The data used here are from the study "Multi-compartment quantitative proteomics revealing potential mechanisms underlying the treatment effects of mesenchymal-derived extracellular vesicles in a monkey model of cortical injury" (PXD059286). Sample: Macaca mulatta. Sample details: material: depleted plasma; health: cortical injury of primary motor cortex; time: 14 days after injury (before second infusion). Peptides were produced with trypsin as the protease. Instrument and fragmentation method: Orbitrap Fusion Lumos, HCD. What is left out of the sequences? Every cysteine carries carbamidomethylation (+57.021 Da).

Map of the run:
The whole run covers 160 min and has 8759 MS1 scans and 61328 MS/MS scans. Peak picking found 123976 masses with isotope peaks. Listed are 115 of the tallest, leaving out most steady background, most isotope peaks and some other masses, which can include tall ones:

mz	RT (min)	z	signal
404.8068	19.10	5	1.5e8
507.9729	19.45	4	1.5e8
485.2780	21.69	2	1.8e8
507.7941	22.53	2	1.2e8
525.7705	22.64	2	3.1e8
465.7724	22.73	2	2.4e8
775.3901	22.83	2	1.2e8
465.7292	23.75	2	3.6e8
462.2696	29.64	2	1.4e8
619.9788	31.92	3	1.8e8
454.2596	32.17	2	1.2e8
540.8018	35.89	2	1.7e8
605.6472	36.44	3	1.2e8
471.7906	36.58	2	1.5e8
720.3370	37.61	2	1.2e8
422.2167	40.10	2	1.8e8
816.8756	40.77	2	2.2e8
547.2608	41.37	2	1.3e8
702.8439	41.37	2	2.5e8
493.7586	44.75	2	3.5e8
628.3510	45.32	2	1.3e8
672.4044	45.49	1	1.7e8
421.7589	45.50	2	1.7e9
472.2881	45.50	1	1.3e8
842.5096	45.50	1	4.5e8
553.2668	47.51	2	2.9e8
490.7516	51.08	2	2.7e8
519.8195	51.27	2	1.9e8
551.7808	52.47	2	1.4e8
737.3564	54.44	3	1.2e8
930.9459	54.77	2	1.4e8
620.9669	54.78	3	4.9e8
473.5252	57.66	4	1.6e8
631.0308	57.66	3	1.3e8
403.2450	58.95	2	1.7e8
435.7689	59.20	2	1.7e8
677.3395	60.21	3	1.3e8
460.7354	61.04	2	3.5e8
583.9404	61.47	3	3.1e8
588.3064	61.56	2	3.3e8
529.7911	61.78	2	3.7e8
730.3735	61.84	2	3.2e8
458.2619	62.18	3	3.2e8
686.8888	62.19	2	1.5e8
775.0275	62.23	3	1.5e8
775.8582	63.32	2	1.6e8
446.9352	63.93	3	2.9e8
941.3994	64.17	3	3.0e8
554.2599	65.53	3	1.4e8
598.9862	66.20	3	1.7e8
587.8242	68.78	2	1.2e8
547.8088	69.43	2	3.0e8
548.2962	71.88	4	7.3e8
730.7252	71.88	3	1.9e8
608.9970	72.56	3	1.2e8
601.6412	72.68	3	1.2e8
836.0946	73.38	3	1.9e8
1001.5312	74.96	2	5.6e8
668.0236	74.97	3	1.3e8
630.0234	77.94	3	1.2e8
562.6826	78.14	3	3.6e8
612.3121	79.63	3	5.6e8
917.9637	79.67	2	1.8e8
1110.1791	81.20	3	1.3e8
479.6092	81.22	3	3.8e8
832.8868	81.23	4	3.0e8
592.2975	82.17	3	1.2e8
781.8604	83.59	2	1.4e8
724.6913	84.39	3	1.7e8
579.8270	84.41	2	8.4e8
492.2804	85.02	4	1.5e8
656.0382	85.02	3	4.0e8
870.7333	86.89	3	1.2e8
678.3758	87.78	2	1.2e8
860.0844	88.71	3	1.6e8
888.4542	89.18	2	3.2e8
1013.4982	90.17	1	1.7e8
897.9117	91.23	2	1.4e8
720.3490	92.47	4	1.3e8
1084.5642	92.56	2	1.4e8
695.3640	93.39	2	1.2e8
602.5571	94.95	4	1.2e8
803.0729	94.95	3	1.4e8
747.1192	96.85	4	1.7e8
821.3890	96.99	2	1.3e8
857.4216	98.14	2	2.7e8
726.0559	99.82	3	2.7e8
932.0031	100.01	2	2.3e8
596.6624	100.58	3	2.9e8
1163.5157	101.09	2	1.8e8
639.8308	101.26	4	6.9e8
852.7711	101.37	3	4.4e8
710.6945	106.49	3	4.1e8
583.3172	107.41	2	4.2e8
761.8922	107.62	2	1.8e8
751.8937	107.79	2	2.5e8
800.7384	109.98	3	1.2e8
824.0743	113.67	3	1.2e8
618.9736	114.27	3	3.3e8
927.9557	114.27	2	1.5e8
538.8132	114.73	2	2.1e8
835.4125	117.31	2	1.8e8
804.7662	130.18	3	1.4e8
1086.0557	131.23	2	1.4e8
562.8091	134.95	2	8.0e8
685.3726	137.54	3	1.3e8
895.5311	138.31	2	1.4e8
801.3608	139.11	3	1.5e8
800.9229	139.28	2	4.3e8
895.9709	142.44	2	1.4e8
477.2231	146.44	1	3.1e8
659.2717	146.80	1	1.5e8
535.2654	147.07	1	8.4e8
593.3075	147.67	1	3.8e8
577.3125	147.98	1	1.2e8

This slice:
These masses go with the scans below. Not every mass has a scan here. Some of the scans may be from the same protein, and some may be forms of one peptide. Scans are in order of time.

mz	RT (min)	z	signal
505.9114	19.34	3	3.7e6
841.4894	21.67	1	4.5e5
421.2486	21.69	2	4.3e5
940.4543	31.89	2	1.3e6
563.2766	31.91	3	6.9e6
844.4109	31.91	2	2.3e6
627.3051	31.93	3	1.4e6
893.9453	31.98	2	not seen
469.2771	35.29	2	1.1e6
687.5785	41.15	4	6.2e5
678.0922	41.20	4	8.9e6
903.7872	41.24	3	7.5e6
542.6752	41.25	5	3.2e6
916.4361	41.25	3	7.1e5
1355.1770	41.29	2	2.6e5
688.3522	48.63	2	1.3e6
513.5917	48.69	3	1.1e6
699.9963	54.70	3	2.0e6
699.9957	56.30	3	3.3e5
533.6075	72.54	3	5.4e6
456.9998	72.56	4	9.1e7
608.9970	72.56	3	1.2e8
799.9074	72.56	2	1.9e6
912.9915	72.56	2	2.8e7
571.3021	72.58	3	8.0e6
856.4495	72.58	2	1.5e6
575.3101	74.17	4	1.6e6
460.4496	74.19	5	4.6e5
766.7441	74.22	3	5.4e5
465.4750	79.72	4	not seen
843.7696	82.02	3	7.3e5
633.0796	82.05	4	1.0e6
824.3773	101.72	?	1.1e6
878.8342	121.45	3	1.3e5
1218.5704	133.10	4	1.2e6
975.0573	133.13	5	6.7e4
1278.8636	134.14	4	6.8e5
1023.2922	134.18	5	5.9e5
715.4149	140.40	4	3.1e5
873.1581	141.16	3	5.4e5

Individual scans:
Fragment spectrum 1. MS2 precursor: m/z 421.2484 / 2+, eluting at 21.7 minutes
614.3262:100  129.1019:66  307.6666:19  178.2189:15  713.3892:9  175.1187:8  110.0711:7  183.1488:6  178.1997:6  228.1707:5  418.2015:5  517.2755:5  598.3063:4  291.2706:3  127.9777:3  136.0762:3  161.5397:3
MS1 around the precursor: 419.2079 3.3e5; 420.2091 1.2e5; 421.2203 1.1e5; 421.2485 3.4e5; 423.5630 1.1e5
Fragment assignments: y_1 at 175.1187; y_3 at 418.2015; y_4 at 517.2755; y_5 at 614.3262; y_5²⁺ at 307.6666; y_6 at 713.3892; b_2 at 228.1707
Sequences that fit:
  KVPVNER: almost certain, 99%
Protein: Haptoglobin (DHODH, F6Z0R5)

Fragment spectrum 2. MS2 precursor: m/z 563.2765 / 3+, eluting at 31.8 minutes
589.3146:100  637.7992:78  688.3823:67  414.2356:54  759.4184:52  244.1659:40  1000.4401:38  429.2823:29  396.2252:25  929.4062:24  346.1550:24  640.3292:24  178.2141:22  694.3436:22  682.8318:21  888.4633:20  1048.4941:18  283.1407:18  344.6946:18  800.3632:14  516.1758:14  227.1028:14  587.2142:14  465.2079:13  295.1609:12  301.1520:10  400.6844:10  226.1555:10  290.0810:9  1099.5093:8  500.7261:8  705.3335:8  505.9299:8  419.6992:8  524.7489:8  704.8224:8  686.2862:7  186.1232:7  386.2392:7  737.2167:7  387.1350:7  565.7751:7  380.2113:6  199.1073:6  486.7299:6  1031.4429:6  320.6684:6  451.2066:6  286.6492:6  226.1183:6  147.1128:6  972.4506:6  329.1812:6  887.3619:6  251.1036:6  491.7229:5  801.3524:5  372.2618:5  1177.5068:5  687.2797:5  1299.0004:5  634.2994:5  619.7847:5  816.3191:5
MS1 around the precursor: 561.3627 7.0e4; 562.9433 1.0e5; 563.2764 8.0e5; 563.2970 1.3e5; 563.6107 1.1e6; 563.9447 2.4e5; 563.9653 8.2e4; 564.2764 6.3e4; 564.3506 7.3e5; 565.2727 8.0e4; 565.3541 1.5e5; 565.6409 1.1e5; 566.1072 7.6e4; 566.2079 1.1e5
Fragment assignments: y_1 at 147.1128; y_2 at 244.1659; y_3 at 372.2618; y_4 at 429.2823; y_5 at 589.3146; y_5²⁺ at 295.1609; y_6 at 688.3823; y_6²⁺ at 344.6946; y_7 at 759.4184; y_7²⁺ at 380.2113; y_8 at 888.4633; y_9 at 1048.4941; y_9²⁺ at 524.7489; y_11²⁺ at 637.7992; y_12²⁺ at 694.3436; y_13³⁺ at 505.9299; b_3 at 301.1520; b_4 at 414.2356; b_6 at 640.3292; b_6²⁺ at 320.6684; b_7 at 800.3632; b_7²⁺ at 400.6844; b_8 at 929.4062; b_8²⁺ at 465.2079; b_9 at 1000.4401; b_9²⁺ at 500.7261; b_10 at 1099.5093; y_2-H2O at 226.1555; y_5-NH3²⁺ at 286.6492; b_3-H2O at 283.1407; b_4-H2O at 396.2252; b_4-NH3²⁺ at 199.1073; b_9-H2O²⁺ at 491.7229; a_4 at 386.2392; a_9 at 972.4506; int. GK at 186.1232; int. PE at 227.1028; int. EC at 290.0810; int. CGK at 346.1550; int. PEC at 387.1350; int. PECE at 516.1758; int. PECEA at 587.2142; int. PECEAV at 686.2862
Sequences that fit:
  GDKLPECEAVCGKPK: almost certain, 99%
Protein: Haptoglobin (DHODH, F6Z0R5)

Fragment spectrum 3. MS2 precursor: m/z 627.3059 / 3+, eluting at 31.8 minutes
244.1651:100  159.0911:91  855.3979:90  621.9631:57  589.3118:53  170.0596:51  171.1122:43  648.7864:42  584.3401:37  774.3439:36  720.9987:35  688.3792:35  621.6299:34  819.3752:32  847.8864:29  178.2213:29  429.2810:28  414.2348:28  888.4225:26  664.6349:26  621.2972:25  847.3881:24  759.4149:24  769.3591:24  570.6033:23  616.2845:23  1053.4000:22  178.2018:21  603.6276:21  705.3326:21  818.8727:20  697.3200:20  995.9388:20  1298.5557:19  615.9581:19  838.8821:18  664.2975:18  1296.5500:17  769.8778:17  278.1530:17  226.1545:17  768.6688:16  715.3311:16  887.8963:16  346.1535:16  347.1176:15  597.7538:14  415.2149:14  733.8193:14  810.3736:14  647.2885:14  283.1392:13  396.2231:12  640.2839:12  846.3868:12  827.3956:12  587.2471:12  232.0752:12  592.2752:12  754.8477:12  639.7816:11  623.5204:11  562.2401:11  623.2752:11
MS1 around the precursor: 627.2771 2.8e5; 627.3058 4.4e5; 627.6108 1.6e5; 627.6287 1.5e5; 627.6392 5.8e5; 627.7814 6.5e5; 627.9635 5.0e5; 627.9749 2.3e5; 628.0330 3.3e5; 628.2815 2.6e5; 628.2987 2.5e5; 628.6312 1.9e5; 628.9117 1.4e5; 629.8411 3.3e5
Relative to scan 2, the neutral mass is about 192.09 Da heavier. The two peak together, so the shorter may have broken off the longer in the ion source. The peaks in common include scan 2's y_2, y_4, y_5, y_6 and y_7.
Fragment assignments: y_2 at 244.1651; y_4 at 429.2810; y_5 at 589.3118; y_6 at 688.3792; y_7 at 759.4149; y_11²⁺ at 648.7864; y_12²⁺ at 705.3326; y_15²⁺ at 855.3979; y_15³⁺ at 570.6033; y_16³⁺ at 603.6276; b_2 at 171.1122; b_6 at 584.3401; b_15²⁺ at 818.8727; y_2-H2O at 226.1545; y_11-H2O²⁺ at 639.7816; y_15-H2O²⁺ at 846.3868; p-H2O³⁺ at 621.2972; p-NH3³⁺ at 621.6299; int. CGK at 346.1535; int. GDKL at 414.2348; p-NH3³⁺ isotope at 621.9631; y_11-H2O²⁺ isotope at 640.2839; b_15²⁺ isotope at 819.3752
Sequences that fit:
  AVGDKLPECEAVCGKPK and a sodium ion in place of a proton (+21.982 Da), position not fixed by the fragments: highly likely, 90%
Protein: Haptoglobin (DHODH, F6Z0R5)

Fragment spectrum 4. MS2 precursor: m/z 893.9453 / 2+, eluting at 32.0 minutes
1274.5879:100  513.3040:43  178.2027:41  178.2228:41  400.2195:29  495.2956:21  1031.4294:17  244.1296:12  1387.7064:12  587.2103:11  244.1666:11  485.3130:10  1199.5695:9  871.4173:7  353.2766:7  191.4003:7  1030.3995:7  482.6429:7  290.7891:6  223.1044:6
Relative to scan 2, the neutral mass is about 99.07 Da heavier. The peaks in common include scan 2's y_2. Shifted by that mass: scan 2's b_3 to 400.2195 (b_4 here), b_4 to 513.3040 (b_5 here).
Fragment assignments: y_2 at 244.1666; y_11 at 1274.5879; b_4 at 400.2195; b_5 at 513.3040; y_8-NH3 at 871.4173; b_5-H2O at 495.2956; a_3 at 244.1296; int. PECEA at 587.2103
Sequences that fit:
  VGDKLPECEAVCGKPK: about even, 60%
  other: about even, 40%
Protein: Haptoglobin (DHODH, F6Z0R5), if the peptide is right

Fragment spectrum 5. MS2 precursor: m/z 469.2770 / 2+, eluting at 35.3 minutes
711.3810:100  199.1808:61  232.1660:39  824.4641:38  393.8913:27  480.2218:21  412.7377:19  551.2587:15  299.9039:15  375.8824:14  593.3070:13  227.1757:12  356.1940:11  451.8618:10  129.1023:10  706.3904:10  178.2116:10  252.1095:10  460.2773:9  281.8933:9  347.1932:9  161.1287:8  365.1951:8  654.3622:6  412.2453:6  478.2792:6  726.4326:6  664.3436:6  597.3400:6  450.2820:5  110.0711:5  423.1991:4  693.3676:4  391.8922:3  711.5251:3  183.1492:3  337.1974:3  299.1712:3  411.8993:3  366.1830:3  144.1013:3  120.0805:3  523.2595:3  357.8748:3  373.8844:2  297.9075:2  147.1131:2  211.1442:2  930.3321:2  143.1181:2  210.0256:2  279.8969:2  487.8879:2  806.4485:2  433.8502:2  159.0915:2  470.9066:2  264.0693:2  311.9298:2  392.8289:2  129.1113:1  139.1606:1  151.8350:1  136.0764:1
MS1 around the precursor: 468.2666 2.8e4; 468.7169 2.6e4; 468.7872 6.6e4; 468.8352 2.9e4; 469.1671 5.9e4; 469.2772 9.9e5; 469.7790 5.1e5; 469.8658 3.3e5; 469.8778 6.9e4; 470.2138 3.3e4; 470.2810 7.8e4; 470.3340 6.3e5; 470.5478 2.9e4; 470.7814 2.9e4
Fragment assignments: no assignments
Sequences that fit: none found

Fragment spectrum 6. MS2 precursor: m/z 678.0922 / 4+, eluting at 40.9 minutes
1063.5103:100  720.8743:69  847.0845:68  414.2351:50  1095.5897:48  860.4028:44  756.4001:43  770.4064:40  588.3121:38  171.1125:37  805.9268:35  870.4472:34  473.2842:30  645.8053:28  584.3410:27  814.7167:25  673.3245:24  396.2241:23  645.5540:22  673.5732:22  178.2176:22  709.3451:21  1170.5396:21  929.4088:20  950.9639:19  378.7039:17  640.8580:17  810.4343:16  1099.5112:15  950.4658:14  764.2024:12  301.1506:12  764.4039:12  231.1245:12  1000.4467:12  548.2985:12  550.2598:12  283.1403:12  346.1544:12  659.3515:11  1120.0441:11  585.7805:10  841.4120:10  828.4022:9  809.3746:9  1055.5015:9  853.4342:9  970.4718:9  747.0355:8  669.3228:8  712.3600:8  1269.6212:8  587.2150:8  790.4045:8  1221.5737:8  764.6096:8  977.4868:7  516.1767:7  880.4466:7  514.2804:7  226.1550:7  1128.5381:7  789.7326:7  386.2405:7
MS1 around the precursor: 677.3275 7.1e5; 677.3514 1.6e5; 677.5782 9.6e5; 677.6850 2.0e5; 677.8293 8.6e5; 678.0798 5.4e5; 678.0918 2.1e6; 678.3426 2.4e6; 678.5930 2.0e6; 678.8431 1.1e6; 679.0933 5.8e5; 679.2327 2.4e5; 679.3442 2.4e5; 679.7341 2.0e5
Compared with scan 3, this peptide measures about 829.44 Da heavier. Recurring here: that scan's b_2 and b_6. Moved by the same mass, divided by the ion's charge: that scan's y_11²⁺ to 1063.5103 (y_19²⁺ here), y_12²⁺ to 1120.0441 (y_20²⁺ here), y_15³⁺ to 847.0845 (y_23³⁺ here).
Fragment assignments: y_4 at 473.2842; y_5 at 588.3121; y_6 at 659.3515; y_7 at 756.4001; y_7²⁺ at 378.7039; y_8 at 870.4472; y_10 at 1095.5897; y_10²⁺ at 548.2985; y_12²⁺ at 640.8580; y_13²⁺ at 720.8743; y_14²⁺ at 770.4064; y_15²⁺ at 805.9268; y_17²⁺ at 950.4658; y_19²⁺ at 1063.5103; y_19³⁺ at 709.3451; y_20²⁺ at 1120.0441; y_20³⁺ at 747.0355; y_21³⁺ at 789.7326; y_23³⁺ at 847.0845; b_2 at 171.1125; b_6 at 584.3410; b_8 at 810.4343; b_9 at 970.4718; b_10 at 1099.5112; b_10²⁺ at 550.2598; b_11 at 1170.5396; b_11²⁺ at 585.7805; b_12 at 1269.6212; b_18²⁺ at 977.4868; y_13-NH3²⁺ at 712.3600; int. KP at 226.1550; int. NPA at 283.1403; int. GDK at 301.1506; int. CGK at 346.1544; int. GDKL at 414.2351; int. PECE at 516.1767; int. PECEA at 587.2150; y_17²⁺ isotope at 950.9639
Sequences that fit:
  AVGDKLPECEAVCGKPKNPADAVQR: almost certain, 99%
Protein: Haptoglobin (DHODH, F6Z0R5)

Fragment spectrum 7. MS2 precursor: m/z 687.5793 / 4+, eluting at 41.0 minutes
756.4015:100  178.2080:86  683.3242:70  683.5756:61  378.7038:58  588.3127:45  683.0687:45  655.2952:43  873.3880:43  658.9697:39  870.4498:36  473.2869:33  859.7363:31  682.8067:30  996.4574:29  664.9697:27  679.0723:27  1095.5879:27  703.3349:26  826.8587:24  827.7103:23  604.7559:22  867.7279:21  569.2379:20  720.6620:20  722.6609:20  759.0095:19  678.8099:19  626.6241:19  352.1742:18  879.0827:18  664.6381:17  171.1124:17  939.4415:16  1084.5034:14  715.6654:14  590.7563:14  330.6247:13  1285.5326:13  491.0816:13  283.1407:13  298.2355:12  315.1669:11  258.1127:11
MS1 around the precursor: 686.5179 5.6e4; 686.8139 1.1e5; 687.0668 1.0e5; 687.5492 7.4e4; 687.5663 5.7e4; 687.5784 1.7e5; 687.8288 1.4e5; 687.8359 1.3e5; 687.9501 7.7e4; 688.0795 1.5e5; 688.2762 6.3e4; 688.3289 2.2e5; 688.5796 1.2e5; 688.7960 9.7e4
Fragment assignments: y_4 at 473.2869; y_5 at 588.3127; y_7 at 756.4015; y_7²⁺ at 378.7038; y_8 at 870.4498; y_10 at 1095.5879; y_23³⁺ at 859.7363; b_2 at 171.1124; b_10²⁺ at 569.2379; b_11²⁺ at 604.7559; b_15²⁺ at 826.8587; b_17²⁺ at 939.4415; b_17³⁺ at 626.6241; b_18²⁺ at 996.4574; b_18³⁺ at 664.6381; b_20³⁺ at 720.6620; b_21³⁺ at 759.0095; p-H2O⁴⁺ at 683.0687; p-NH3⁴⁺ at 683.3242; int. NPA at 283.1407; b_18³⁺ isotope at 664.9697; p-NH3⁴⁺ isotope at 683.5756
Sequences that fit:
  AVGDKLPECEAVCGKPKNPADAVQR, carrying a calcium ion in place of two protons (+37.947 Da) at an undetermined site: about even, 40%
  other: about even, 60%
Protein: Haptoglobin (DHODH, F6Z0R5), if the peptide is right

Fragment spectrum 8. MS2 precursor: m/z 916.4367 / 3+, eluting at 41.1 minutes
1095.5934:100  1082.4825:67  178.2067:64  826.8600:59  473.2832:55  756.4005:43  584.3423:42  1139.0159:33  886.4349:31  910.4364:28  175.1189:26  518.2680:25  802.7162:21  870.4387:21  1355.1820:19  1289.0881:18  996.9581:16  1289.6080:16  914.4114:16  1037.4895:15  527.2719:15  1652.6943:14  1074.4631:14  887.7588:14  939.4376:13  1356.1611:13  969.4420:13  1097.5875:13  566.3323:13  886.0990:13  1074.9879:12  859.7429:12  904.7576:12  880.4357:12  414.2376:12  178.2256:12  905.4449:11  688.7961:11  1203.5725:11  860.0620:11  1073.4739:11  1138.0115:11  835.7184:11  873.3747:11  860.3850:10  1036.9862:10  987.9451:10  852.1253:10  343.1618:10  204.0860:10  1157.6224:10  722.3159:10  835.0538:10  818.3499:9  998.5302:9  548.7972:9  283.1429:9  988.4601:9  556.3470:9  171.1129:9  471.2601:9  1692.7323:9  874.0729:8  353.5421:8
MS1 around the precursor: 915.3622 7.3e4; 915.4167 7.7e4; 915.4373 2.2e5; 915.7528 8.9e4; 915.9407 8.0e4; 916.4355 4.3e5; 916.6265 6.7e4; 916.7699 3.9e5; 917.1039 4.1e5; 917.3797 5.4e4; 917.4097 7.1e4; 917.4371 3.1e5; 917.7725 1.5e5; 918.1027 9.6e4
Fragment assignments: y_1 at 175.1189; y_4 at 473.2832; y_7 at 756.4005; y_8 at 870.4387; y_9 at 998.5302; y_10 at 1095.5934; y_19²⁺ at 1082.4825; y_20²⁺ at 1139.0159; y_23²⁺ at 1289.0881; b_2 at 171.1129; b_4 at 343.1618; b_5 at 471.2601; b_6 at 584.3423; b_15 at 1652.6943; b_15²⁺ at 826.8600; b_17²⁺ at 939.4376; b_21²⁺ at 1138.0115; y_19-H2O²⁺ at 1073.4739; b_6-H2O at 566.3323; b_15-NH3²⁺ at 818.3499; b_18-NH3²⁺ at 987.9451; a_6 at 556.3470; p-H2O³⁺ at 910.4364; int. NPA at 283.1429; int. GDKL at 414.2376
Sequences that fit:
  AVGDKLPECEAVCGKPKNPADAVQR plus a calcium ion in place of two protons (+37.947 Da), site not determined: about even, 40%
  other: about even, 60%
Protein: Haptoglobin (DHODH, F6Z0R5), if the peptide is right

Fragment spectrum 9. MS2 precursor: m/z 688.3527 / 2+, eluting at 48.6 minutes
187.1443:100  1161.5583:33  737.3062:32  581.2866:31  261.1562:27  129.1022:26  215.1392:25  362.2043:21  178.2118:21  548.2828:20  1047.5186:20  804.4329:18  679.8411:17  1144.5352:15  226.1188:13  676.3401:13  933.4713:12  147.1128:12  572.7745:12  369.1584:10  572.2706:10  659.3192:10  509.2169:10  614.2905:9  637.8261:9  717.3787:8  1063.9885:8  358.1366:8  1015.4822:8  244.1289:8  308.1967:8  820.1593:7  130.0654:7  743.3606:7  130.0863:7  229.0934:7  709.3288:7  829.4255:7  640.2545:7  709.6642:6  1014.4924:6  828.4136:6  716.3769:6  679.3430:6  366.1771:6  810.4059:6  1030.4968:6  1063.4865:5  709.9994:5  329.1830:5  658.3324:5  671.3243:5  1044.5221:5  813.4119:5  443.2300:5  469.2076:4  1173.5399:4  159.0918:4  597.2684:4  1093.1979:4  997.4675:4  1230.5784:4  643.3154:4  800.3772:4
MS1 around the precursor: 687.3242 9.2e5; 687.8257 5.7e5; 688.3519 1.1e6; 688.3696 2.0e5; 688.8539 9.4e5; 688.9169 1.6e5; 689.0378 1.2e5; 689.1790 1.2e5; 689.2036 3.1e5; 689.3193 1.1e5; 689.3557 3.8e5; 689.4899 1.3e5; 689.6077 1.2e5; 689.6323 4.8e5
Fragment assignments: y_1 at 147.1128; y_2 at 261.1562; y_3 at 362.2043; y_4 at 548.2828; y_5 at 676.3401; y_6 at 804.4329; y_7 at 933.4713; y_8 at 1047.5186; y_9 at 1161.5583; y_9²⁺ at 581.2866; y_10²⁺ at 637.8261; b_2 at 215.1392; b_3 at 329.1830; b_4 at 443.2300; b_5 at 572.2706; b_7 at 828.4136; b_8 at 1014.4924; y_1-H2O at 129.1022; y_1-NH3 at 130.0863; y_2-NH3 at 244.1289; y_5-H2O at 658.3324; y_5-NH3 at 659.3192; y_8-NH3 at 1030.4968; y_9-NH3 at 1144.5352; y_9-NH3²⁺ at 572.7745; b_7-H2O at 810.4059; b_8-NH3 at 997.4675; a_2 at 187.1443; p-H2O²⁺ at 679.3430; p-NH3²⁺ at 679.8411; int. NN at 229.0934; int. NNE at 358.1366; Imm-W at 159.0918
Sequences that fit:
  TLNNEKQWTNK: almost certain, 99%
Protein: Haptoglobin (DHODH, F6Z0R5)

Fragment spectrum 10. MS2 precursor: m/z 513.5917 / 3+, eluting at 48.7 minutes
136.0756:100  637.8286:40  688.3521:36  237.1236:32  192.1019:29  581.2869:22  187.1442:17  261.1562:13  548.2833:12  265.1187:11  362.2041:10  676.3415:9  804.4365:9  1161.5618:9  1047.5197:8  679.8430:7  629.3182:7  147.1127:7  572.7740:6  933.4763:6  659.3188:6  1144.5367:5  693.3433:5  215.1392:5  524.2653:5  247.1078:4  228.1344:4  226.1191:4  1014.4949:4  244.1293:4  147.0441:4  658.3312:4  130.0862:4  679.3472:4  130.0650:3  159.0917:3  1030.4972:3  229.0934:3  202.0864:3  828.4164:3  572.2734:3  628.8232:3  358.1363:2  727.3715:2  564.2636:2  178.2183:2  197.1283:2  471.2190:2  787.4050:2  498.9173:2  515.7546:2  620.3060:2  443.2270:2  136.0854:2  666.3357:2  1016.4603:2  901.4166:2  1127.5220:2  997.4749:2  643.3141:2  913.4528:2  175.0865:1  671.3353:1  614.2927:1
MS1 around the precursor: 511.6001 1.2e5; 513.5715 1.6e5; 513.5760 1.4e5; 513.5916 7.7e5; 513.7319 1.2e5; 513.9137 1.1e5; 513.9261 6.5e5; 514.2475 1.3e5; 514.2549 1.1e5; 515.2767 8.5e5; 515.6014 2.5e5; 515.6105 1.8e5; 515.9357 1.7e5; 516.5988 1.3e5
Against scan 9, this peptide measures about 163.06 Da heavier. Shared peaks include scan 9's y_4, y_5, y_6, y_7, y_8, y_9, y_9²⁺ and y_10²⁺.
Fragment assignments: y_1 at 147.1127; y_2 at 261.1562; y_3 at 362.2041; y_4 at 548.2833; y_5 at 676.3415; y_6 at 804.4365; y_7 at 933.4763; y_8 at 1047.5197; y_8²⁺ at 524.2653; y_9 at 1161.5618; y_9²⁺ at 581.2869; y_10²⁺ at 637.8286; y_11²⁺ at 688.3521; b_2 at 265.1187; y_1-NH3 at 130.0862; y_2-NH3 at 244.1293; y_5-H2O at 658.3312; y_5-NH3 at 659.3188; y_6-NH3 at 787.4050; y_8-NH3 at 1030.4972; y_8-NH3²⁺ at 515.7546; y_9-NH3 at 1144.5367; y_9-NH3²⁺ at 572.7740; y_10-H2O²⁺ at 628.8232; y_10-NH3²⁺ at 629.3182; y_11-H2O²⁺ at 679.3472; y_11-NH3²⁺ at 679.8430; b_2-H2O at 247.1078; a_2 at 237.1236; int. TL-CO at 187.1442; int. TL-H2O at 197.1283; int. TL at 215.1392; int. LN at 228.1344; int. NN at 229.0934; int. NNE at 358.1363; int. TLNN at 443.2270; int. LNNE at 471.2190; Imm-Y at 136.0756; Imm-W at 159.0917
Sequences that fit:
  YTLNNEKQWTNK: almost certain, 99%
Protein: Haptoglobin (DHODH, F6Z0R5)

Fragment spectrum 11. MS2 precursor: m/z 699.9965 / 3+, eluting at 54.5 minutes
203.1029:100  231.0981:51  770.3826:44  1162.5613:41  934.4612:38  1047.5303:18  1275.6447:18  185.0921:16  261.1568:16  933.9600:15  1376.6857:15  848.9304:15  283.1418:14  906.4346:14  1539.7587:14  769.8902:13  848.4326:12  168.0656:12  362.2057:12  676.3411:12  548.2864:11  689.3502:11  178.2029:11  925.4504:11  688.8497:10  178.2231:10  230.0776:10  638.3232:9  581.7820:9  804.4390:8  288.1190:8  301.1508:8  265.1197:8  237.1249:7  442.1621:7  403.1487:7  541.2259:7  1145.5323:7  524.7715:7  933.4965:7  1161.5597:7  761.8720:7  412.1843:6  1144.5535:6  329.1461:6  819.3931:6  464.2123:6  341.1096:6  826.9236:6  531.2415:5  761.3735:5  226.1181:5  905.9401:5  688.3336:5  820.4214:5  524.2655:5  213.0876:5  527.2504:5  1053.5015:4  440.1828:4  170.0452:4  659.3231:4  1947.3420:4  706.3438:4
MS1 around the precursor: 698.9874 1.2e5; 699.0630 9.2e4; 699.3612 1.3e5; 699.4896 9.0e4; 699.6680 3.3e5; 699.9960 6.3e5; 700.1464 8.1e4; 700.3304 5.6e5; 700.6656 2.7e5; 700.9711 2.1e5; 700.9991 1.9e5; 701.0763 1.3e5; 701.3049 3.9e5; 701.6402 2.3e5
Relative to scan 10, the neutral mass is about 559.21 Da heavier. Shared peaks include that scan's y_2, y_3, y_4, y_5, y_6, y_7, y_8 and y_8²⁺.
Fragment assignments: y_2 at 261.1568; y_3 at 362.2057; y_4 at 548.2864; y_5 at 676.3411; y_6 at 804.4390; y_7 at 933.4965; y_8 at 1047.5303; y_8²⁺ at 524.2655; y_9 at 1162.5613; y_9²⁺ at 581.7820; y_10 at 1275.6447; y_10²⁺ at 638.3232; y_11 at 1376.6857; y_11²⁺ at 688.8497; y_12 at 1539.7587; y_12²⁺ at 770.3826; y_14²⁺ at 848.4326; y_15²⁺ at 905.9401; y_16²⁺ at 934.4612; b_2 at 231.0981; b_3 at 288.1190; b_4 at 403.1487; y_5-NH3 at 659.3231; y_9-H2O at 1144.5535; y_9-NH3 at 1145.5323; y_12-H2O²⁺ at 761.3735; y_12-NH3²⁺ at 761.8720; y_16-H2O²⁺ at 925.4504; b_2-H2O at 213.0876; b_5-H2O at 442.1621; b_6-H2O at 541.2259; a_2 at 203.1029; int. N[+0.9840]N at 230.0776; int. YT-CO at 237.1249; int. YT at 265.1197; int. GDGV at 329.1461; y_11²⁺ isotope at 689.3502; y_14²⁺ isotope at 848.9304
Sequences that fit:
  TEGDGVYTLN[+0.9840]NEKQWTNK: almost certain, 99%
Protein: Haptoglobin (DHODH, F6Z0R5)

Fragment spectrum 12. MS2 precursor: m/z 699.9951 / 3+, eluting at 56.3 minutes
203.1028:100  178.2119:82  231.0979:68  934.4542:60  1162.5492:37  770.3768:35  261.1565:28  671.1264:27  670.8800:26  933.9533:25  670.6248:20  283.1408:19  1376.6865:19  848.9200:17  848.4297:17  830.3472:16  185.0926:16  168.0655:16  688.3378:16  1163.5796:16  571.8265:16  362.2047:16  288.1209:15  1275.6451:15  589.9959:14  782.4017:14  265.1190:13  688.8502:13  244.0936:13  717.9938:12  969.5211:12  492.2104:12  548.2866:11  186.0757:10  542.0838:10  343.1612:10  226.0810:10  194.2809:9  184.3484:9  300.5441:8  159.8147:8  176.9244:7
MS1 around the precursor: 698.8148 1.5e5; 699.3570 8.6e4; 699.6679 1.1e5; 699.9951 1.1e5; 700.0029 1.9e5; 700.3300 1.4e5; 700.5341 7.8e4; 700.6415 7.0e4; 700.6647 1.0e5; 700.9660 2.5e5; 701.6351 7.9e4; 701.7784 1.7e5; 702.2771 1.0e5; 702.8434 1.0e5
Same precursor as scan 11, but 2 min later. Shared peaks include that scan's y_4, y_9, y_10, y_11, y_11²⁺, y_12²⁺, y_14²⁺ and y_16²⁺.
Fragment assignments: y_2 at 261.1565; y_3 at 362.2047; y_4 at 548.2866; y_9 at 1162.5492; y_10 at 1275.6451; y_11 at 1376.6865; y_11²⁺ at 688.8502; y_12²⁺ at 770.3768; y_14²⁺ at 848.4297; y_16²⁺ at 934.4542; b_2 at 231.0979; b_3 at 288.1209; a_2 at 203.1028; int. NE at 244.0936; int. YT at 265.1190; int. LN[+0.9840]N at 343.1612
Sequences that fit:
  TEGDGVYTLN[+0.9840]NEKQWTNK: about even, 50%
  TEGDGVYTLNN[+0.9840]EKQWTNK: about even, 45%
Protein: Haptoglobin (DHODH, F6Z0R5)

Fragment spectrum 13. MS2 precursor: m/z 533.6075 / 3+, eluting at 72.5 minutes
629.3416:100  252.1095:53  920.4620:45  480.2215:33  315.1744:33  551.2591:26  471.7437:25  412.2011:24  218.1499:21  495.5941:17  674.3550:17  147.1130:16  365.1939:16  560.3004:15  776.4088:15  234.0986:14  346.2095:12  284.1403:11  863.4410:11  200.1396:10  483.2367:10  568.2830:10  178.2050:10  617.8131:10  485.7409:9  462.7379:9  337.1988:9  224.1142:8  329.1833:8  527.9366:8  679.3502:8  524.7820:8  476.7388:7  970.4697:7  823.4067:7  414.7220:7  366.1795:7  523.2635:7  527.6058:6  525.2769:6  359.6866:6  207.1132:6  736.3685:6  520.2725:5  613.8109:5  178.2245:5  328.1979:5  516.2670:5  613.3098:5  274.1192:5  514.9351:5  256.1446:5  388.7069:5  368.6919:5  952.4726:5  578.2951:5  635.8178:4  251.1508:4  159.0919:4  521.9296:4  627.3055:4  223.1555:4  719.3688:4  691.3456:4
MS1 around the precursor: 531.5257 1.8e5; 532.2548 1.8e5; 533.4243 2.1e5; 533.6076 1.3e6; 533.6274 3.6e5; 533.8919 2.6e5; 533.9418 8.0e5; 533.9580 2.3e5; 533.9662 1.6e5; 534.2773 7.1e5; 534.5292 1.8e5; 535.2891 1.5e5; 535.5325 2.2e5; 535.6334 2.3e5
Fragment assignments: y_1 at 147.1130; y_2 at 218.1499; y_3 at 346.2095; y_5 at 629.3416; y_5²⁺ at 315.1744; y_6 at 776.4088; y_6²⁺ at 388.7069; y_7 at 863.4410; y_8 at 920.4620; y_9²⁺ at 524.7820; y_10²⁺ at 560.3004; y_11²⁺ at 617.8131; y_12²⁺ at 674.3550; y_13³⁺ at 495.5941; b_3 at 252.1095; b_4 at 365.1939; b_5 at 480.2215; b_6 at 551.2591; b_7 at 679.3502; b_8 at 736.3685; b_8²⁺ at 368.6919; b_9 at 823.4067; b_9²⁺ at 412.2011; b_10 at 970.4697; b_10²⁺ at 485.7409; b_12²⁺ at 627.3055; b_13²⁺ at 691.3456; y_2-H2O at 200.1396; y_3-H2O at 328.1979; y_3-NH3 at 329.1833; y_9-NH3²⁺ at 516.2670; b_3-H2O at 234.0986; b_8-H2O²⁺ at 359.6866; b_10-H2O at 952.4726; b_10-H2O²⁺ at 476.7388; a_3 at 224.1142; a_4 at 337.1988; a_6 at 523.2635; p-H2O³⁺ at 527.6058; p-NH3³⁺ at 527.9366; int. HL-CO at 223.1555; int. HL at 251.1508; int. PW-CO at 256.1446; int. PW at 284.1403; int. HLD at 366.1795; int. PWQA at 483.2367; Imm-W at 159.0919
Sequences that fit:
  GGHLDAKGSFPWQAK: almost certain, 99%
Protein: Haptoglobin (DHODH, F6Z0R5)

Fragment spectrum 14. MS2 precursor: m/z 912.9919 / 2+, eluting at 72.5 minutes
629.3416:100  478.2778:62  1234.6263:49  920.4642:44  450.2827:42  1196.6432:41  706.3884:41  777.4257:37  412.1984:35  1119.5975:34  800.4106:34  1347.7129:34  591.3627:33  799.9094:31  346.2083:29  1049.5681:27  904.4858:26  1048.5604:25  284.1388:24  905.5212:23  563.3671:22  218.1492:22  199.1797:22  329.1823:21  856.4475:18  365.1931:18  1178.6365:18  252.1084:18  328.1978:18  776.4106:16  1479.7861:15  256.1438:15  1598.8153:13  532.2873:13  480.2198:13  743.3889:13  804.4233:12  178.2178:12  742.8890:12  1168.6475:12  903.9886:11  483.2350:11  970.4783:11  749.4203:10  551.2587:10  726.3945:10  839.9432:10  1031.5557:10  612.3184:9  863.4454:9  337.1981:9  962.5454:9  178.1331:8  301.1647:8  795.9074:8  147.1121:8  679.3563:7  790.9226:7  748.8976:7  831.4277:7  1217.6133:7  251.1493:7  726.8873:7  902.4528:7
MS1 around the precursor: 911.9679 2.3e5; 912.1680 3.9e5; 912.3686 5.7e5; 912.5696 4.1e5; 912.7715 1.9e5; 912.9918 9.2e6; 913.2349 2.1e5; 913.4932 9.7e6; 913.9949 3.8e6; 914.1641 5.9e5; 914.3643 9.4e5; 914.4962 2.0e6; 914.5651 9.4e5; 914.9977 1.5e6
Against scan 13, this peptide measures about 226.17 Da heavier. The two peak together, so the shorter may have broken off the longer in the ion source. Recurring here: that scan's y_1, y_2, y_3, y_5, y_6, y_7 and y_8. Shifted by that mass: scan 13's b_3 to 478.2778 (b_5 here), b_4 to 591.3627 (b_6 here), b_5 to 706.3884 (b_7 here), b_6 to 777.4257 (b_8 here), b_7 to 905.5212 (b_9 here).
Fragment assignments: y_1 at 147.1121; y_2 at 218.1492; y_3 at 346.2083; y_4 at 532.2873; y_5 at 629.3416; y_6 at 776.4106; y_7 at 863.4454; y_8 at 920.4642; y_9 at 1048.5604; y_10 at 1119.5975; y_11 at 1234.6263; y_12 at 1347.7129; y_13²⁺ at 742.8890; y_15 at 1598.8153; y_15²⁺ at 799.9094; y_16²⁺ at 856.4475; b_5 at 478.2778; b_6 at 591.3627; b_7 at 706.3884; b_8 at 777.4257; b_9 at 905.5212; b_10 at 962.5454; b_11 at 1049.5681; b_12 at 1196.6432; b_14 at 1479.7861; b_15²⁺ at 804.4233; b_16²⁺ at 839.9432; y_3-H2O at 328.1978; y_3-NH3 at 329.1823; y_5-NH3 at 612.3184; y_8-H2O at 902.4528; b_11-H2O at 1031.5557; b_12-H2O at 1178.6365; b_15-NH3²⁺ at 795.9074; b_16-NH3²⁺ at 831.4277; a_2 at 199.1797; a_5 at 450.2827; a_6 at 563.3671; a_12 at 1168.6475; p-H2O²⁺ at 903.9886; p-NH3²⁺ at 904.4858; int. HL at 251.1493; int. GGH at 252.1084; int. PW-CO at 256.1438; int. PW at 284.1388; int. LGGH at 365.1931; int. PWQ at 412.1984; int. PWQA at 483.2350; y_13²⁺ isotope at 743.3889; y_15²⁺ isotope at 800.4106
Sequences that fit:
  ILGGHLDAKGSFPWQAK: almost certain, 99%
Protein: Haptoglobin (DHODH, F6Z0R5)

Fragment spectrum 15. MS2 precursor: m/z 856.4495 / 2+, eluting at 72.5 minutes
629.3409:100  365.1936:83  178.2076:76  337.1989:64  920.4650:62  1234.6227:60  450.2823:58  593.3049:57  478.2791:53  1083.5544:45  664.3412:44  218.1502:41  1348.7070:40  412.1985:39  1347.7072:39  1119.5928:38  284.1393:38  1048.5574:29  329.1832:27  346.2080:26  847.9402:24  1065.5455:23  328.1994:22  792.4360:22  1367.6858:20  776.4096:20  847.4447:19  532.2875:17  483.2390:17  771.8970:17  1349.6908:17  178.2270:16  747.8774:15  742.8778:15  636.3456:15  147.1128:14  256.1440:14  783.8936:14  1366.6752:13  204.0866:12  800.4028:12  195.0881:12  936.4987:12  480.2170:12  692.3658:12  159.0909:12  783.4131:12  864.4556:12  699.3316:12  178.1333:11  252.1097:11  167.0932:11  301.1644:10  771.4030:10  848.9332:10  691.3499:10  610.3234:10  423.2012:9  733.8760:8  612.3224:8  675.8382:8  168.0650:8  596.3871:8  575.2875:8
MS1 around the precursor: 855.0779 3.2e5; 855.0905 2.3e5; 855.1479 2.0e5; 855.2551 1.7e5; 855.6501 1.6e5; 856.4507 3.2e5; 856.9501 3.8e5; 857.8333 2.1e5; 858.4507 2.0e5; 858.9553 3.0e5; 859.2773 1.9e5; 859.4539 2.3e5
Relative to scan 13, this peptide measures about 113.08 Da heavier. Recurring here: scan 13's y_1, y_2, y_3, y_5, y_6 and y_8. Shifted by that mass: that scan's b_3 to 365.1936 (b_4 here), b_4 to 478.2791 (b_5 here), b_5 to 593.3049 (b_6 here), b_6 to 664.3412 (b_7 here), b_7 to 792.4360 (b_8 here).
Fragment assignments: y_1 at 147.1128; y_2 at 218.1502; y_3 at 346.2080; y_4 at 532.2875; y_5 at 629.3409; y_6 at 776.4096; y_8 at 920.4650; y_9 at 1048.5574; y_10 at 1119.5928; y_11 at 1234.6227; y_12 at 1347.7072; y_14²⁺ at 771.4030; b_4 at 365.1936; b_5 at 478.2791; b_6 at 593.3049; b_7 at 664.3412; b_8 at 792.4360; b_10 at 936.4987; b_11 at 1083.5544; b_14²⁺ at 747.8774; y_3-H2O at 328.1994; y_3-NH3 at 329.1832; y_13-H2O²⁺ at 733.8760; b_11-H2O at 1065.5455; a_4 at 337.1989; a_5 at 450.2823; a_7 at 636.3456; p-H2O²⁺ at 847.4447; p-NH3²⁺ at 847.9402; int. GH-CO at 167.0932; int. GH at 195.0881; int. GGH at 252.1097; int. PW-CO at 256.1440; int. PW at 284.1393; int. PWQ at 412.1985; int. GHLD at 423.2012; int. PWQA at 483.2390; Imm-W at 159.0909; y_12 isotope at 1348.7070
Sequences that fit:
  LGGHLDAKGSFPWQAK: almost certain, 99%
Protein: Haptoglobin (DHODH, F6Z0R5)

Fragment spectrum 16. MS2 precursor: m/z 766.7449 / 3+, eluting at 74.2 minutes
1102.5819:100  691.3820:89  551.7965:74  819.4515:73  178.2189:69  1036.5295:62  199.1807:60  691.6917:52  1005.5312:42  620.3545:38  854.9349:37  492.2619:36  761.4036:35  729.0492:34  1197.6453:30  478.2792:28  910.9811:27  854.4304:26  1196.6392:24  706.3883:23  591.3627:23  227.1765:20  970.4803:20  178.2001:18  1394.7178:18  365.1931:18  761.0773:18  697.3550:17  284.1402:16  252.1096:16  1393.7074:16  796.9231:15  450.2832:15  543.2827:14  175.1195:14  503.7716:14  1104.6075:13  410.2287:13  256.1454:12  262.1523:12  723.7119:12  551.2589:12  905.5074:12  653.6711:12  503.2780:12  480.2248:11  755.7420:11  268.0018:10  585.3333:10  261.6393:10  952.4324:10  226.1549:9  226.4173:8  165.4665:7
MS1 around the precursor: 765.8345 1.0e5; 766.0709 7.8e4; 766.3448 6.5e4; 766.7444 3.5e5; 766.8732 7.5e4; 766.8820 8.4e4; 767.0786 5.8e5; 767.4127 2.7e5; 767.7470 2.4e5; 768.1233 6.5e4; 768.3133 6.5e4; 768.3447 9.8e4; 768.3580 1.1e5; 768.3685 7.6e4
Compared with scan 14, this peptide measures about 473.24 Da heavier. Recurring here: that scan's b_5, b_6, b_7 and b_12. Shifted by that mass: scan 14's y_1 to 620.3545 (y_5 here), y_3 to 819.4515 (y_7 here), y_4 to 1005.5312 (y_8 here), y_5 to 1102.5819 (y_9 here), y_8 to 1393.7074 (y_12 here).
Fragment assignments: y_1 at 175.1195; y_2 at 262.1523; y_4 at 492.2619; y_5 at 620.3545; y_7 at 819.4515; y_7²⁺ at 410.2287; y_8 at 1005.5312; y_9 at 1102.5819; y_9²⁺ at 551.7965; y_12 at 1393.7074; y_12²⁺ at 697.3550; y_13²⁺ at 761.4036; y_14²⁺ at 796.9231; y_15²⁺ at 854.4304; y_16²⁺ at 910.9811; y_19²⁺ at 1036.5295; y_20³⁺ at 729.0492; b_2 at 227.1765; b_5 at 478.2792; b_6 at 591.3627; b_7 at 706.3883; b_12 at 1196.6392; y_9-NH3²⁺ at 543.2827; a_2 at 199.1807; a_5 at 450.2832; p-NH3³⁺ at 761.0773; int. GGH at 252.1096; int. PW-CO at 256.1454; int. PW at 284.1402; int. LGGH at 365.1931; y_15²⁺ isotope at 854.9349; b_12 isotope at 1197.6453; y_12 isotope at 1394.7178
Sequences that fit:
  ILGGHLDAKGSFPWQAKMVSR: almost certain, 99%
Protein: Haptoglobin (DHODH, F6Z0R5)

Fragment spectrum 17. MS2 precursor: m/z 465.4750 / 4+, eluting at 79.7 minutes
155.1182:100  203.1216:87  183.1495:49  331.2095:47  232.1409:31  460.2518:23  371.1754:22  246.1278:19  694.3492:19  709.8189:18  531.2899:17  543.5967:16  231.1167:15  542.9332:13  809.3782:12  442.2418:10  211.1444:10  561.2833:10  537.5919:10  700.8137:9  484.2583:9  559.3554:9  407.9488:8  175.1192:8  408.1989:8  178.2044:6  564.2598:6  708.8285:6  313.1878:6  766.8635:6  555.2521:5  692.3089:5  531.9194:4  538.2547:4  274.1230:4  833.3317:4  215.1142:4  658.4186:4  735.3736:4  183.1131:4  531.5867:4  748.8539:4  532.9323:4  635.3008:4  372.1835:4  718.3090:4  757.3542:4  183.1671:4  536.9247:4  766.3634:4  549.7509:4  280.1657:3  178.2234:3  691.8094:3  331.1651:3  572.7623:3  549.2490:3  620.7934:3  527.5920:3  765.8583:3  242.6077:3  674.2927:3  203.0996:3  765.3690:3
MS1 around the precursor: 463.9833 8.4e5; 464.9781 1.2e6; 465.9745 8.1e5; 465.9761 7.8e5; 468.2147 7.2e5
Fragment assignments: y_1 at 175.1192; y_2 at 232.1409; y_3 at 331.2095; y_4²⁺ at 242.6077; y_5 at 555.2521; y_6 at 718.3090; y_7 at 833.3317; y_12²⁺ at 709.8189; y_13²⁺ at 766.3634; y_14³⁺ at 543.5967; y_14⁴⁺ at 407.9488; b_2 at 231.1167; y_2-NH3 at 215.1142; y_10-H2O²⁺ at 564.2598; y_11-H2O²⁺ at 620.7934; y_12-H2O²⁺ at 700.8137; y_13-H2O²⁺ at 757.3542; a_2 at 203.1216; int. PSK at 313.1878; int. PIC at 371.1754; int. PICL at 484.2583; y_14⁴⁺ isotope at 408.1989; y_13²⁺ isotope at 766.8635
Sequences that fit:
  VMPICLPSKDYAEVGR and an aluminium ion in place of three protons (+23.958 Da), position not fixed by the fragments: highly likely, 90%
Protein: Haptoglobin (DHODH, F6Z0R5)

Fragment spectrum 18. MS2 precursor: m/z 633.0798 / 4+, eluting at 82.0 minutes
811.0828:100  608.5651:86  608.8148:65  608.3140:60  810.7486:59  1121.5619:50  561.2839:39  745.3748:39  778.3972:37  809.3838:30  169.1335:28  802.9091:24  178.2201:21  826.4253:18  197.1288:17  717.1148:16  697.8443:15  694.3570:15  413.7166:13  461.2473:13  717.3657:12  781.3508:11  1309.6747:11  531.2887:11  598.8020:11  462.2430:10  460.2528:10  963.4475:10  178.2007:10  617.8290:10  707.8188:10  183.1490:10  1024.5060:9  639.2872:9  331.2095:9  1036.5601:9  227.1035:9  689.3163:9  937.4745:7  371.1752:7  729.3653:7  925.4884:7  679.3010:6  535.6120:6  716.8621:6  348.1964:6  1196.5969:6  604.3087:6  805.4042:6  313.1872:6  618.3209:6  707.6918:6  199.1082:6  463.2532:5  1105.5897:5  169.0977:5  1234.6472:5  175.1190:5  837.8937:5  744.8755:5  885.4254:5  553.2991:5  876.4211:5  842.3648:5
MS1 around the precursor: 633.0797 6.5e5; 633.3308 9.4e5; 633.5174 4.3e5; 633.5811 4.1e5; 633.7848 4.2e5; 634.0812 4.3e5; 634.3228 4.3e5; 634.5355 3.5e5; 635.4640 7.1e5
Fragment assignments: y_1 at 175.1190; y_3 at 331.2095; y_4 at 460.2528; y_5 at 531.2887; y_6 at 694.3570; y_7 at 809.3838; y_8 at 937.4745; y_9 at 1024.5060; y_10 at 1121.5619; y_10²⁺ at 561.2839; y_11 at 1234.6472; y_11²⁺ at 617.8290; y_12²⁺ at 697.8443; y_14²⁺ at 802.9091; y_14³⁺ at 535.6120; y_19³⁺ at 745.3748; y_20³⁺ at 778.3972; y_21³⁺ at 810.7486; y_21⁴⁺ at 608.3140; b_2 at 197.1288; b_6²⁺ at 348.1964; b_8 at 925.4884; b_8²⁺ at 463.2532; y_11-H2O²⁺ at 608.8148; a_2 at 169.1335; int. PSK at 313.1872; int. PIC at 371.1752; y_21⁴⁺ isotope at 608.5651; y_21³⁺ isotope at 811.0828
Sequences that fit:
  VPVNERVMPICLPSKDYAEVGR: highly likely, 95%
Protein: Haptoglobin (DHODH, F6Z0R5)

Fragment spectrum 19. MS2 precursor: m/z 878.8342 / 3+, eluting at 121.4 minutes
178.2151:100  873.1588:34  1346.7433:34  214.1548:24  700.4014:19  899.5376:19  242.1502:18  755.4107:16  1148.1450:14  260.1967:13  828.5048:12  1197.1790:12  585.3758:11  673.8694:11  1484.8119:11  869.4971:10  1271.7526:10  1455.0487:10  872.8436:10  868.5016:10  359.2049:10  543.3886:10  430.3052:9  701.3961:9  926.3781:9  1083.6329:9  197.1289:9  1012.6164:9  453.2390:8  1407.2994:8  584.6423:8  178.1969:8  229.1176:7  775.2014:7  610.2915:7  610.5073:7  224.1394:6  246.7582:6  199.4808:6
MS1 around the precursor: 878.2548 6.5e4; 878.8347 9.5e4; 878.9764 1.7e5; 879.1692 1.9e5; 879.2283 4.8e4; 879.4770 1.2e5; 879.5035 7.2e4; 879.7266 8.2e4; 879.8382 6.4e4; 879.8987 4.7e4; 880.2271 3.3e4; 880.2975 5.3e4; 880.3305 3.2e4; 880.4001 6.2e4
Fragment assignments: y_2 at 260.1967; y_4 at 430.3052; y_5 at 543.3886; y_12 at 1346.7433; y_12²⁺ at 673.8694; y_21²⁺ at 1197.1790; b_2 at 242.1502; y_8-NH3 at 868.5016; b_2-H2O at 224.1394; b_4-NH3 at 453.2390; b_11-NH3 at 1271.7526; a_2 at 214.1548; p-H2O³⁺ at 872.8436; p-NH3³⁺ at 873.1588; y_8-NH3 isotope at 869.4971
Sequences that fit:
  QLVEIEKVVLHPNYSQVDIGLIK: about even, 60%
  other: about even, 40%
Protein: Haptoglobin (DHODH, F6Z0R5), if the peptide is right

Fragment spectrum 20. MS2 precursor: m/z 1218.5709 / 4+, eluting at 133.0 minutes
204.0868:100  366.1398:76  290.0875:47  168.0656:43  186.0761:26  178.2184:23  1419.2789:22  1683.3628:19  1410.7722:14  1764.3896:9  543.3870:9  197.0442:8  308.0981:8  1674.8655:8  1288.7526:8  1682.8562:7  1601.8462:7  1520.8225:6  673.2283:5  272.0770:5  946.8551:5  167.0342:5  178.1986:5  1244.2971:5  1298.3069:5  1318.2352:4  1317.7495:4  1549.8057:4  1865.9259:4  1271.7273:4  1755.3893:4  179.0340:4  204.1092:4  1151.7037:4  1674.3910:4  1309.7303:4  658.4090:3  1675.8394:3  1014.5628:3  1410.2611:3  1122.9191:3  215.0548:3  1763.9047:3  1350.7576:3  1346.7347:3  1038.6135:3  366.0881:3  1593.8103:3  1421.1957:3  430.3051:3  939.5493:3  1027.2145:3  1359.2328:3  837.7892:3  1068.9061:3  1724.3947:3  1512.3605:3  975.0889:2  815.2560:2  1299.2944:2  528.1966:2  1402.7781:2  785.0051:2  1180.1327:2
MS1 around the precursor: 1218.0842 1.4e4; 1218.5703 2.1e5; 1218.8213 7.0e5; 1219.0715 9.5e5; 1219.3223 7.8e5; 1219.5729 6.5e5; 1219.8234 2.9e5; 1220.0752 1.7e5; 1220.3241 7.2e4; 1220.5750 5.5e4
Fragment assignments: y_4 at 430.3051; y_5 at 543.3870; y_6 at 658.4090; y_12 at 1346.7347; b_8 at 939.5493; b_9 at 1038.6135; b_10 at 1151.7037; b_11 at 1288.7526; b_11-NH3 at 1271.7273; HexNAc-2H2O at 168.0656; HexNAc-H2O at 186.0761; HexNAc at 204.0868; NeuGc-H2O at 290.0875; NeuGc at 308.0981; HexHexNAc at 366.1398; Hex2HexNAc at 528.1966; Y0²⁺ at 1317.7495; Y1²⁺ at 1419.2789; Y2²⁺ at 1520.8225; Y3²⁺ at 1601.8462; Y4²⁺ at 1682.8562; Y5²⁺ at 1763.9047; Y4²⁺ isotope at 1683.3628
Sequences that fit:
  QLVEIEKVVLHPN[+2236.7623]YSQVDIGLIK: highly likely, 90%
Protein: Haptoglobin (DHODH, F6Z0R5)

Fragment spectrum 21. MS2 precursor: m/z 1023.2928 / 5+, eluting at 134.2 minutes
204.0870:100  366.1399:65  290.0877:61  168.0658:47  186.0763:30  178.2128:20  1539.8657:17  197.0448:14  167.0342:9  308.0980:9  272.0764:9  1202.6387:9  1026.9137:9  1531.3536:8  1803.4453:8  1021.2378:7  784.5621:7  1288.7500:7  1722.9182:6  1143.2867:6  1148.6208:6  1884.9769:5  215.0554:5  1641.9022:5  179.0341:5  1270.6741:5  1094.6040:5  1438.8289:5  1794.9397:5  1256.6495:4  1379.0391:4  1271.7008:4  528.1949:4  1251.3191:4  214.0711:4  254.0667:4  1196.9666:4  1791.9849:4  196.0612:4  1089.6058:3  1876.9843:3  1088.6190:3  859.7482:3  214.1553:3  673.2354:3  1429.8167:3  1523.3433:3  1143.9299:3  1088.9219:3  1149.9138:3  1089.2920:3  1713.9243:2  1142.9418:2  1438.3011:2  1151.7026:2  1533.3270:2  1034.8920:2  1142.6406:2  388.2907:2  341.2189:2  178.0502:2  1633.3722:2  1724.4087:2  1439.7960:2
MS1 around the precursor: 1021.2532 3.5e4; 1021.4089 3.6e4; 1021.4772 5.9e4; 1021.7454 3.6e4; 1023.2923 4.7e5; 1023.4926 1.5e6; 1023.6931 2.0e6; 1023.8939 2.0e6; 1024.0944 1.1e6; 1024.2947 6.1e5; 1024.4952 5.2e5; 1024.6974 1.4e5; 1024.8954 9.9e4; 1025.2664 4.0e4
Fragment assignments: y_3 at 388.2907; y_7 at 784.5621; b_3 at 341.2189; b_10 at 1151.7026; b_11 at 1288.7500; a_2 at 214.1553; HexNAc-2H2O at 168.0658; HexNAc-H2O at 186.0763; HexNAc at 204.0870; NeuGc-H2O at 290.0877; NeuGc at 308.0980; HexHexNAc at 366.1399; Hex2HexNAc at 528.1949; Y1³⁺ at 1026.9137; Y3³⁺ at 1148.6208; Y4³⁺ at 1202.6387; Y5³⁺ at 1256.6495; Y1²⁺ at 1539.8657; Y4²⁺ at 1803.4453
Sequences that fit:
  QLVEIEKVVLHPN[+2236.7623]YSQVDIGLIKLK: highly likely, 90%
Protein: Haptoglobin (DHODH, F6Z0R5)

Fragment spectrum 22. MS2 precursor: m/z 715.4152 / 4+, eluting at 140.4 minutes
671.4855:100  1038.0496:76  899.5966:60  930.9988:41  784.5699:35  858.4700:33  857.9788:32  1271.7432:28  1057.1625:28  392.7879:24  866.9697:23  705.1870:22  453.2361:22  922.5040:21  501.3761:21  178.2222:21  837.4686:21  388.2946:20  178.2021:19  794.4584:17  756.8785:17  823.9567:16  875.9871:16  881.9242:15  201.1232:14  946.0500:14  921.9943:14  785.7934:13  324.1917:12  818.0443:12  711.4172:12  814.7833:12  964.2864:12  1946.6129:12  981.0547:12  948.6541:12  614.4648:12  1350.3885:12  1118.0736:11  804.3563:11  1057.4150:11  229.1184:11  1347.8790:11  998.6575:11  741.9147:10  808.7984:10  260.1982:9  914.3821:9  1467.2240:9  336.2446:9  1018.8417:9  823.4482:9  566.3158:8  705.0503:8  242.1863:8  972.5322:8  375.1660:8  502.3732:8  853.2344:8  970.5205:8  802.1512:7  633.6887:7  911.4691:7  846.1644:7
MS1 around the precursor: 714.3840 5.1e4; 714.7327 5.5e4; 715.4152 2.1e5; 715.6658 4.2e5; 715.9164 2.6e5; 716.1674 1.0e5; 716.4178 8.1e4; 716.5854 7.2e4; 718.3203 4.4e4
Fragment assignments: y_2 at 260.1982; y_3 at 388.2946; y_4 at 501.3761; y_5 at 614.4648; y_6 at 671.4855; y_6²⁺ at 336.2446; y_7 at 784.5699; y_7²⁺ at 392.7879; y_8 at 899.5966; y_9 at 998.6575; y_14²⁺ at 794.4584; b_3 at 324.1917; b_4 at 453.2361; b_5 at 566.3158; b_7 at 823.4482; b_11 at 1271.7432; b_13²⁺ at 741.9147; b_15²⁺ at 866.9697; b_16²⁺ at 930.9988; b_18²⁺ at 1038.0496; y_2-H2O at 242.1863; b_15-H2O²⁺ at 857.9788; b_15-NH3²⁺ at 858.4700; b_16-H2O²⁺ at 921.9943; int. VE-CO at 201.1232; int. VE at 229.1184; int. PNY at 375.1660; b_16-H2O²⁺ isotope at 922.5040
Sequences that fit:
  [-17.0265]-QLVEIEKVVLHPNYSQVDIGLIKLK: almost certain, 99%
Protein: Haptoglobin (DHODH, F6Z0R5)

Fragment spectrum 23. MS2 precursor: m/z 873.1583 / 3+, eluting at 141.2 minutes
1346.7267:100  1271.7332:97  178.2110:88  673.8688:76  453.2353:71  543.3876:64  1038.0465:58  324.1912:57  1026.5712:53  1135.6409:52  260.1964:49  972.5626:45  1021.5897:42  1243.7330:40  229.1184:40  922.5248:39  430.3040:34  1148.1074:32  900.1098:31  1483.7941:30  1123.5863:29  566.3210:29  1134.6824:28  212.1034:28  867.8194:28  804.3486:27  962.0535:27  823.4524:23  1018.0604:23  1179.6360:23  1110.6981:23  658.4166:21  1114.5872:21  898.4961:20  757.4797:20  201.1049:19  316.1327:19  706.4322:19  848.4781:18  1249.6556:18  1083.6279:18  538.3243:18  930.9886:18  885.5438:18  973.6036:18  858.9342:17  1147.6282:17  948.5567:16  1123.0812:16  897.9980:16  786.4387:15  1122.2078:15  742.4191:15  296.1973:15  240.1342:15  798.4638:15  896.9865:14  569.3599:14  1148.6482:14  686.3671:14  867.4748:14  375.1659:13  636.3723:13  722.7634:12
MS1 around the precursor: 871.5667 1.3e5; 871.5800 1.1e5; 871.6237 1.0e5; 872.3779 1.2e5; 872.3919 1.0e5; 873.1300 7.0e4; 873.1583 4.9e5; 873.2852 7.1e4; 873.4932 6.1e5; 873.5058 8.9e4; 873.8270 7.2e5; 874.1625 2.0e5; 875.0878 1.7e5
Compared with scan 22, the neutral mass is about 241.18 Da lighter. The peaks in common include that scan's b_3, b_4, b_5, b_7, b_11, b_16²⁺, b_18²⁺ and y_2. Moved by the same mass, divided by the ion's charge: scan 22's y_6 to 430.3040 (y_4 here), y_7 to 543.3876 (y_5 here), y_8 to 658.4166 (y_6 here), y_9 to 757.4797 (y_7 here), y_14²⁺ to 673.8688 (y_12²⁺ here).
Fragment assignments: y_2 at 260.1964; y_4 at 430.3040; y_5 at 543.3876; y_6 at 658.4166; y_7 at 757.4797; y_8 at 885.5438; y_9 at 972.5626; y_10 at 1135.6409; y_11 at 1249.6556; y_12 at 1346.7267; y_12²⁺ at 673.8688; y_13 at 1483.7941; y_15²⁺ at 848.4781; y_16²⁺ at 897.9980; y_17²⁺ at 962.0535; y_18²⁺ at 1026.5712; y_20²⁺ at 1147.6282; b_3 at 324.1912; b_4 at 453.2353; b_5 at 566.3210; b_7 at 823.4524; b_8 at 922.5248; b_9 at 1021.5897; b_10 at 1134.6824; b_11 at 1271.7332; b_11²⁺ at 636.3723; b_16²⁺ at 930.9886; b_18²⁺ at 1038.0465; b_20²⁺ at 1123.0812; b_21²⁺ at 1179.6360; y_18-NH3²⁺ at 1018.0604; b_20-NH3²⁺ at 1114.5872; a_3 at 296.1973; a_5 at 538.3243; a_11 at 1243.7330; p-NH3³⁺ at 867.4748; int. PN at 212.1034; int. VE at 229.1184; int. PNY at 375.1659; y_16²⁺ isotope at 898.4961; b_20²⁺ isotope at 1123.5863
Sequences that fit:
  [-17.0265]-QLVEIEKVVLHPNYSQVDIGLIK: almost certain, 99%
Protein: Haptoglobin (DHODH, F6Z0R5)

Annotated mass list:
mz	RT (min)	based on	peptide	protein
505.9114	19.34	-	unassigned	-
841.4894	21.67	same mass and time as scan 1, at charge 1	KVPVNER	DHODH
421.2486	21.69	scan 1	KVPVNER	DHODH
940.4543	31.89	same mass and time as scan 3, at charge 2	AVGDKLPECEAVCGKPK with a sodium ion in place of a proton (+21.982 Da); the site is not settled	DHODH
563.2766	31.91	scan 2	GDKLPECEAVCGKPK	DHODH
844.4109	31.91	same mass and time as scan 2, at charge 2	GDKLPECEAVCGKPK	DHODH
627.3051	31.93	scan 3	AVGDKLPECEAVCGKPK with a sodium ion in place of a proton (+21.982 Da); the site is not settled	DHODH
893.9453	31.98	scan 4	VGDKLPECEAVCGKPK (uncertain)	DHODH, if the peptide is right
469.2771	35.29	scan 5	unassigned	-
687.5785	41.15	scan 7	AVGDKLPECEAVCGKPKNPADAVQR plus a calcium ion in place of two protons (+37.947 Da), site not determined (only a guess)	DHODH, if the peptide is right
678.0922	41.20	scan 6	AVGDKLPECEAVCGKPKNPADAVQR	DHODH
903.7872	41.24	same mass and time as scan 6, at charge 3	AVGDKLPECEAVCGKPKNPADAVQR	DHODH
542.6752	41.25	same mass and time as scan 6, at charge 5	AVGDKLPECEAVCGKPKNPADAVQR	DHODH
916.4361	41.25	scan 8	AVGDKLPECEAVCGKPKNPADAVQR and a calcium ion in place of two protons (+37.947 Da), position not fixed by the fragments (only a guess)	DHODH, if the peptide is right
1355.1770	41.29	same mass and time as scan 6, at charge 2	AVGDKLPECEAVCGKPKNPADAVQR	DHODH
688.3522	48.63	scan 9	TLNNEKQWTNK	DHODH
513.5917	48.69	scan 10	YTLNNEKQWTNK	DHODH
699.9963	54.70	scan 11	TEGDGVYTLN[+0.9840]NEKQWTNK	DHODH
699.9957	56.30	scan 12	TEGDGVYTLN[+0.9840]NEKQWTNK (site uncertain)	DHODH
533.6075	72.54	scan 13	GGHLDAKGSFPWQAK	DHODH
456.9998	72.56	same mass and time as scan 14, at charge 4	ILGGHLDAKGSFPWQAK	DHODH
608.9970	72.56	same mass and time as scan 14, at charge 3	ILGGHLDAKGSFPWQAK	DHODH
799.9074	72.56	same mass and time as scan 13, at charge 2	GGHLDAKGSFPWQAK	DHODH
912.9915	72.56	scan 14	ILGGHLDAKGSFPWQAK	DHODH
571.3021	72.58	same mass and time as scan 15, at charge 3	LGGHLDAKGSFPWQAK	DHODH
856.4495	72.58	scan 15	LGGHLDAKGSFPWQAK	DHODH
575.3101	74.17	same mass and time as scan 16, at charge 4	ILGGHLDAKGSFPWQAKMVSR	DHODH
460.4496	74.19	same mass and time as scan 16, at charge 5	ILGGHLDAKGSFPWQAKMVSR	DHODH
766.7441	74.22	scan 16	ILGGHLDAKGSFPWQAKMVSR	DHODH
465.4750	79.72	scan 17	VMPICLPSKDYAEVGR + an aluminium ion in place of three protons (+23.958 Da) (site open)	DHODH
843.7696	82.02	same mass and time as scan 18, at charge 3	VPVNERVMPICLPSKDYAEVGR	DHODH
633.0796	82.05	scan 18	VPVNERVMPICLPSKDYAEVGR	DHODH
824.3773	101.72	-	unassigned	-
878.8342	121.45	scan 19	QLVEIEKVVLHPNYSQVDIGLIK (uncertain)	DHODH, if the peptide is right
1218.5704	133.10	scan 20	QLVEIEKVVLHPN[+2236.7623]YSQVDIGLIK	DHODH
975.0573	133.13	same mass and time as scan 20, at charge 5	QLVEIEKVVLHPN[+2236.7623]YSQVDIGLIK	DHODH
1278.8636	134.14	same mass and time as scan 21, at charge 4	QLVEIEKVVLHPN[+2236.7623]YSQVDIGLIKLK	DHODH
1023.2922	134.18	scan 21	QLVEIEKVVLHPN[+2236.7623]YSQVDIGLIKLK	DHODH
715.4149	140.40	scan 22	[-17.0265]-QLVEIEKVVLHPNYSQVDIGLIKLK	DHODH
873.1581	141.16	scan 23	[-17.0265]-QLVEIEKVVLHPNYSQVDIGLIK	DHODH

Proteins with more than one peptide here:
- Scans 1, 2, 3, 6, 9, 10, 11, 12, 13, 14, 15, 16, 17, 18, 20, 21, 22 and 23: 15 peptides of Haptoglobin (DHODH, F6Z0R5). These scans cover residues 61-124, 171-195 and 197-219 of its 348 residues. Scans 4, 7, 8 and 19 may belong here too.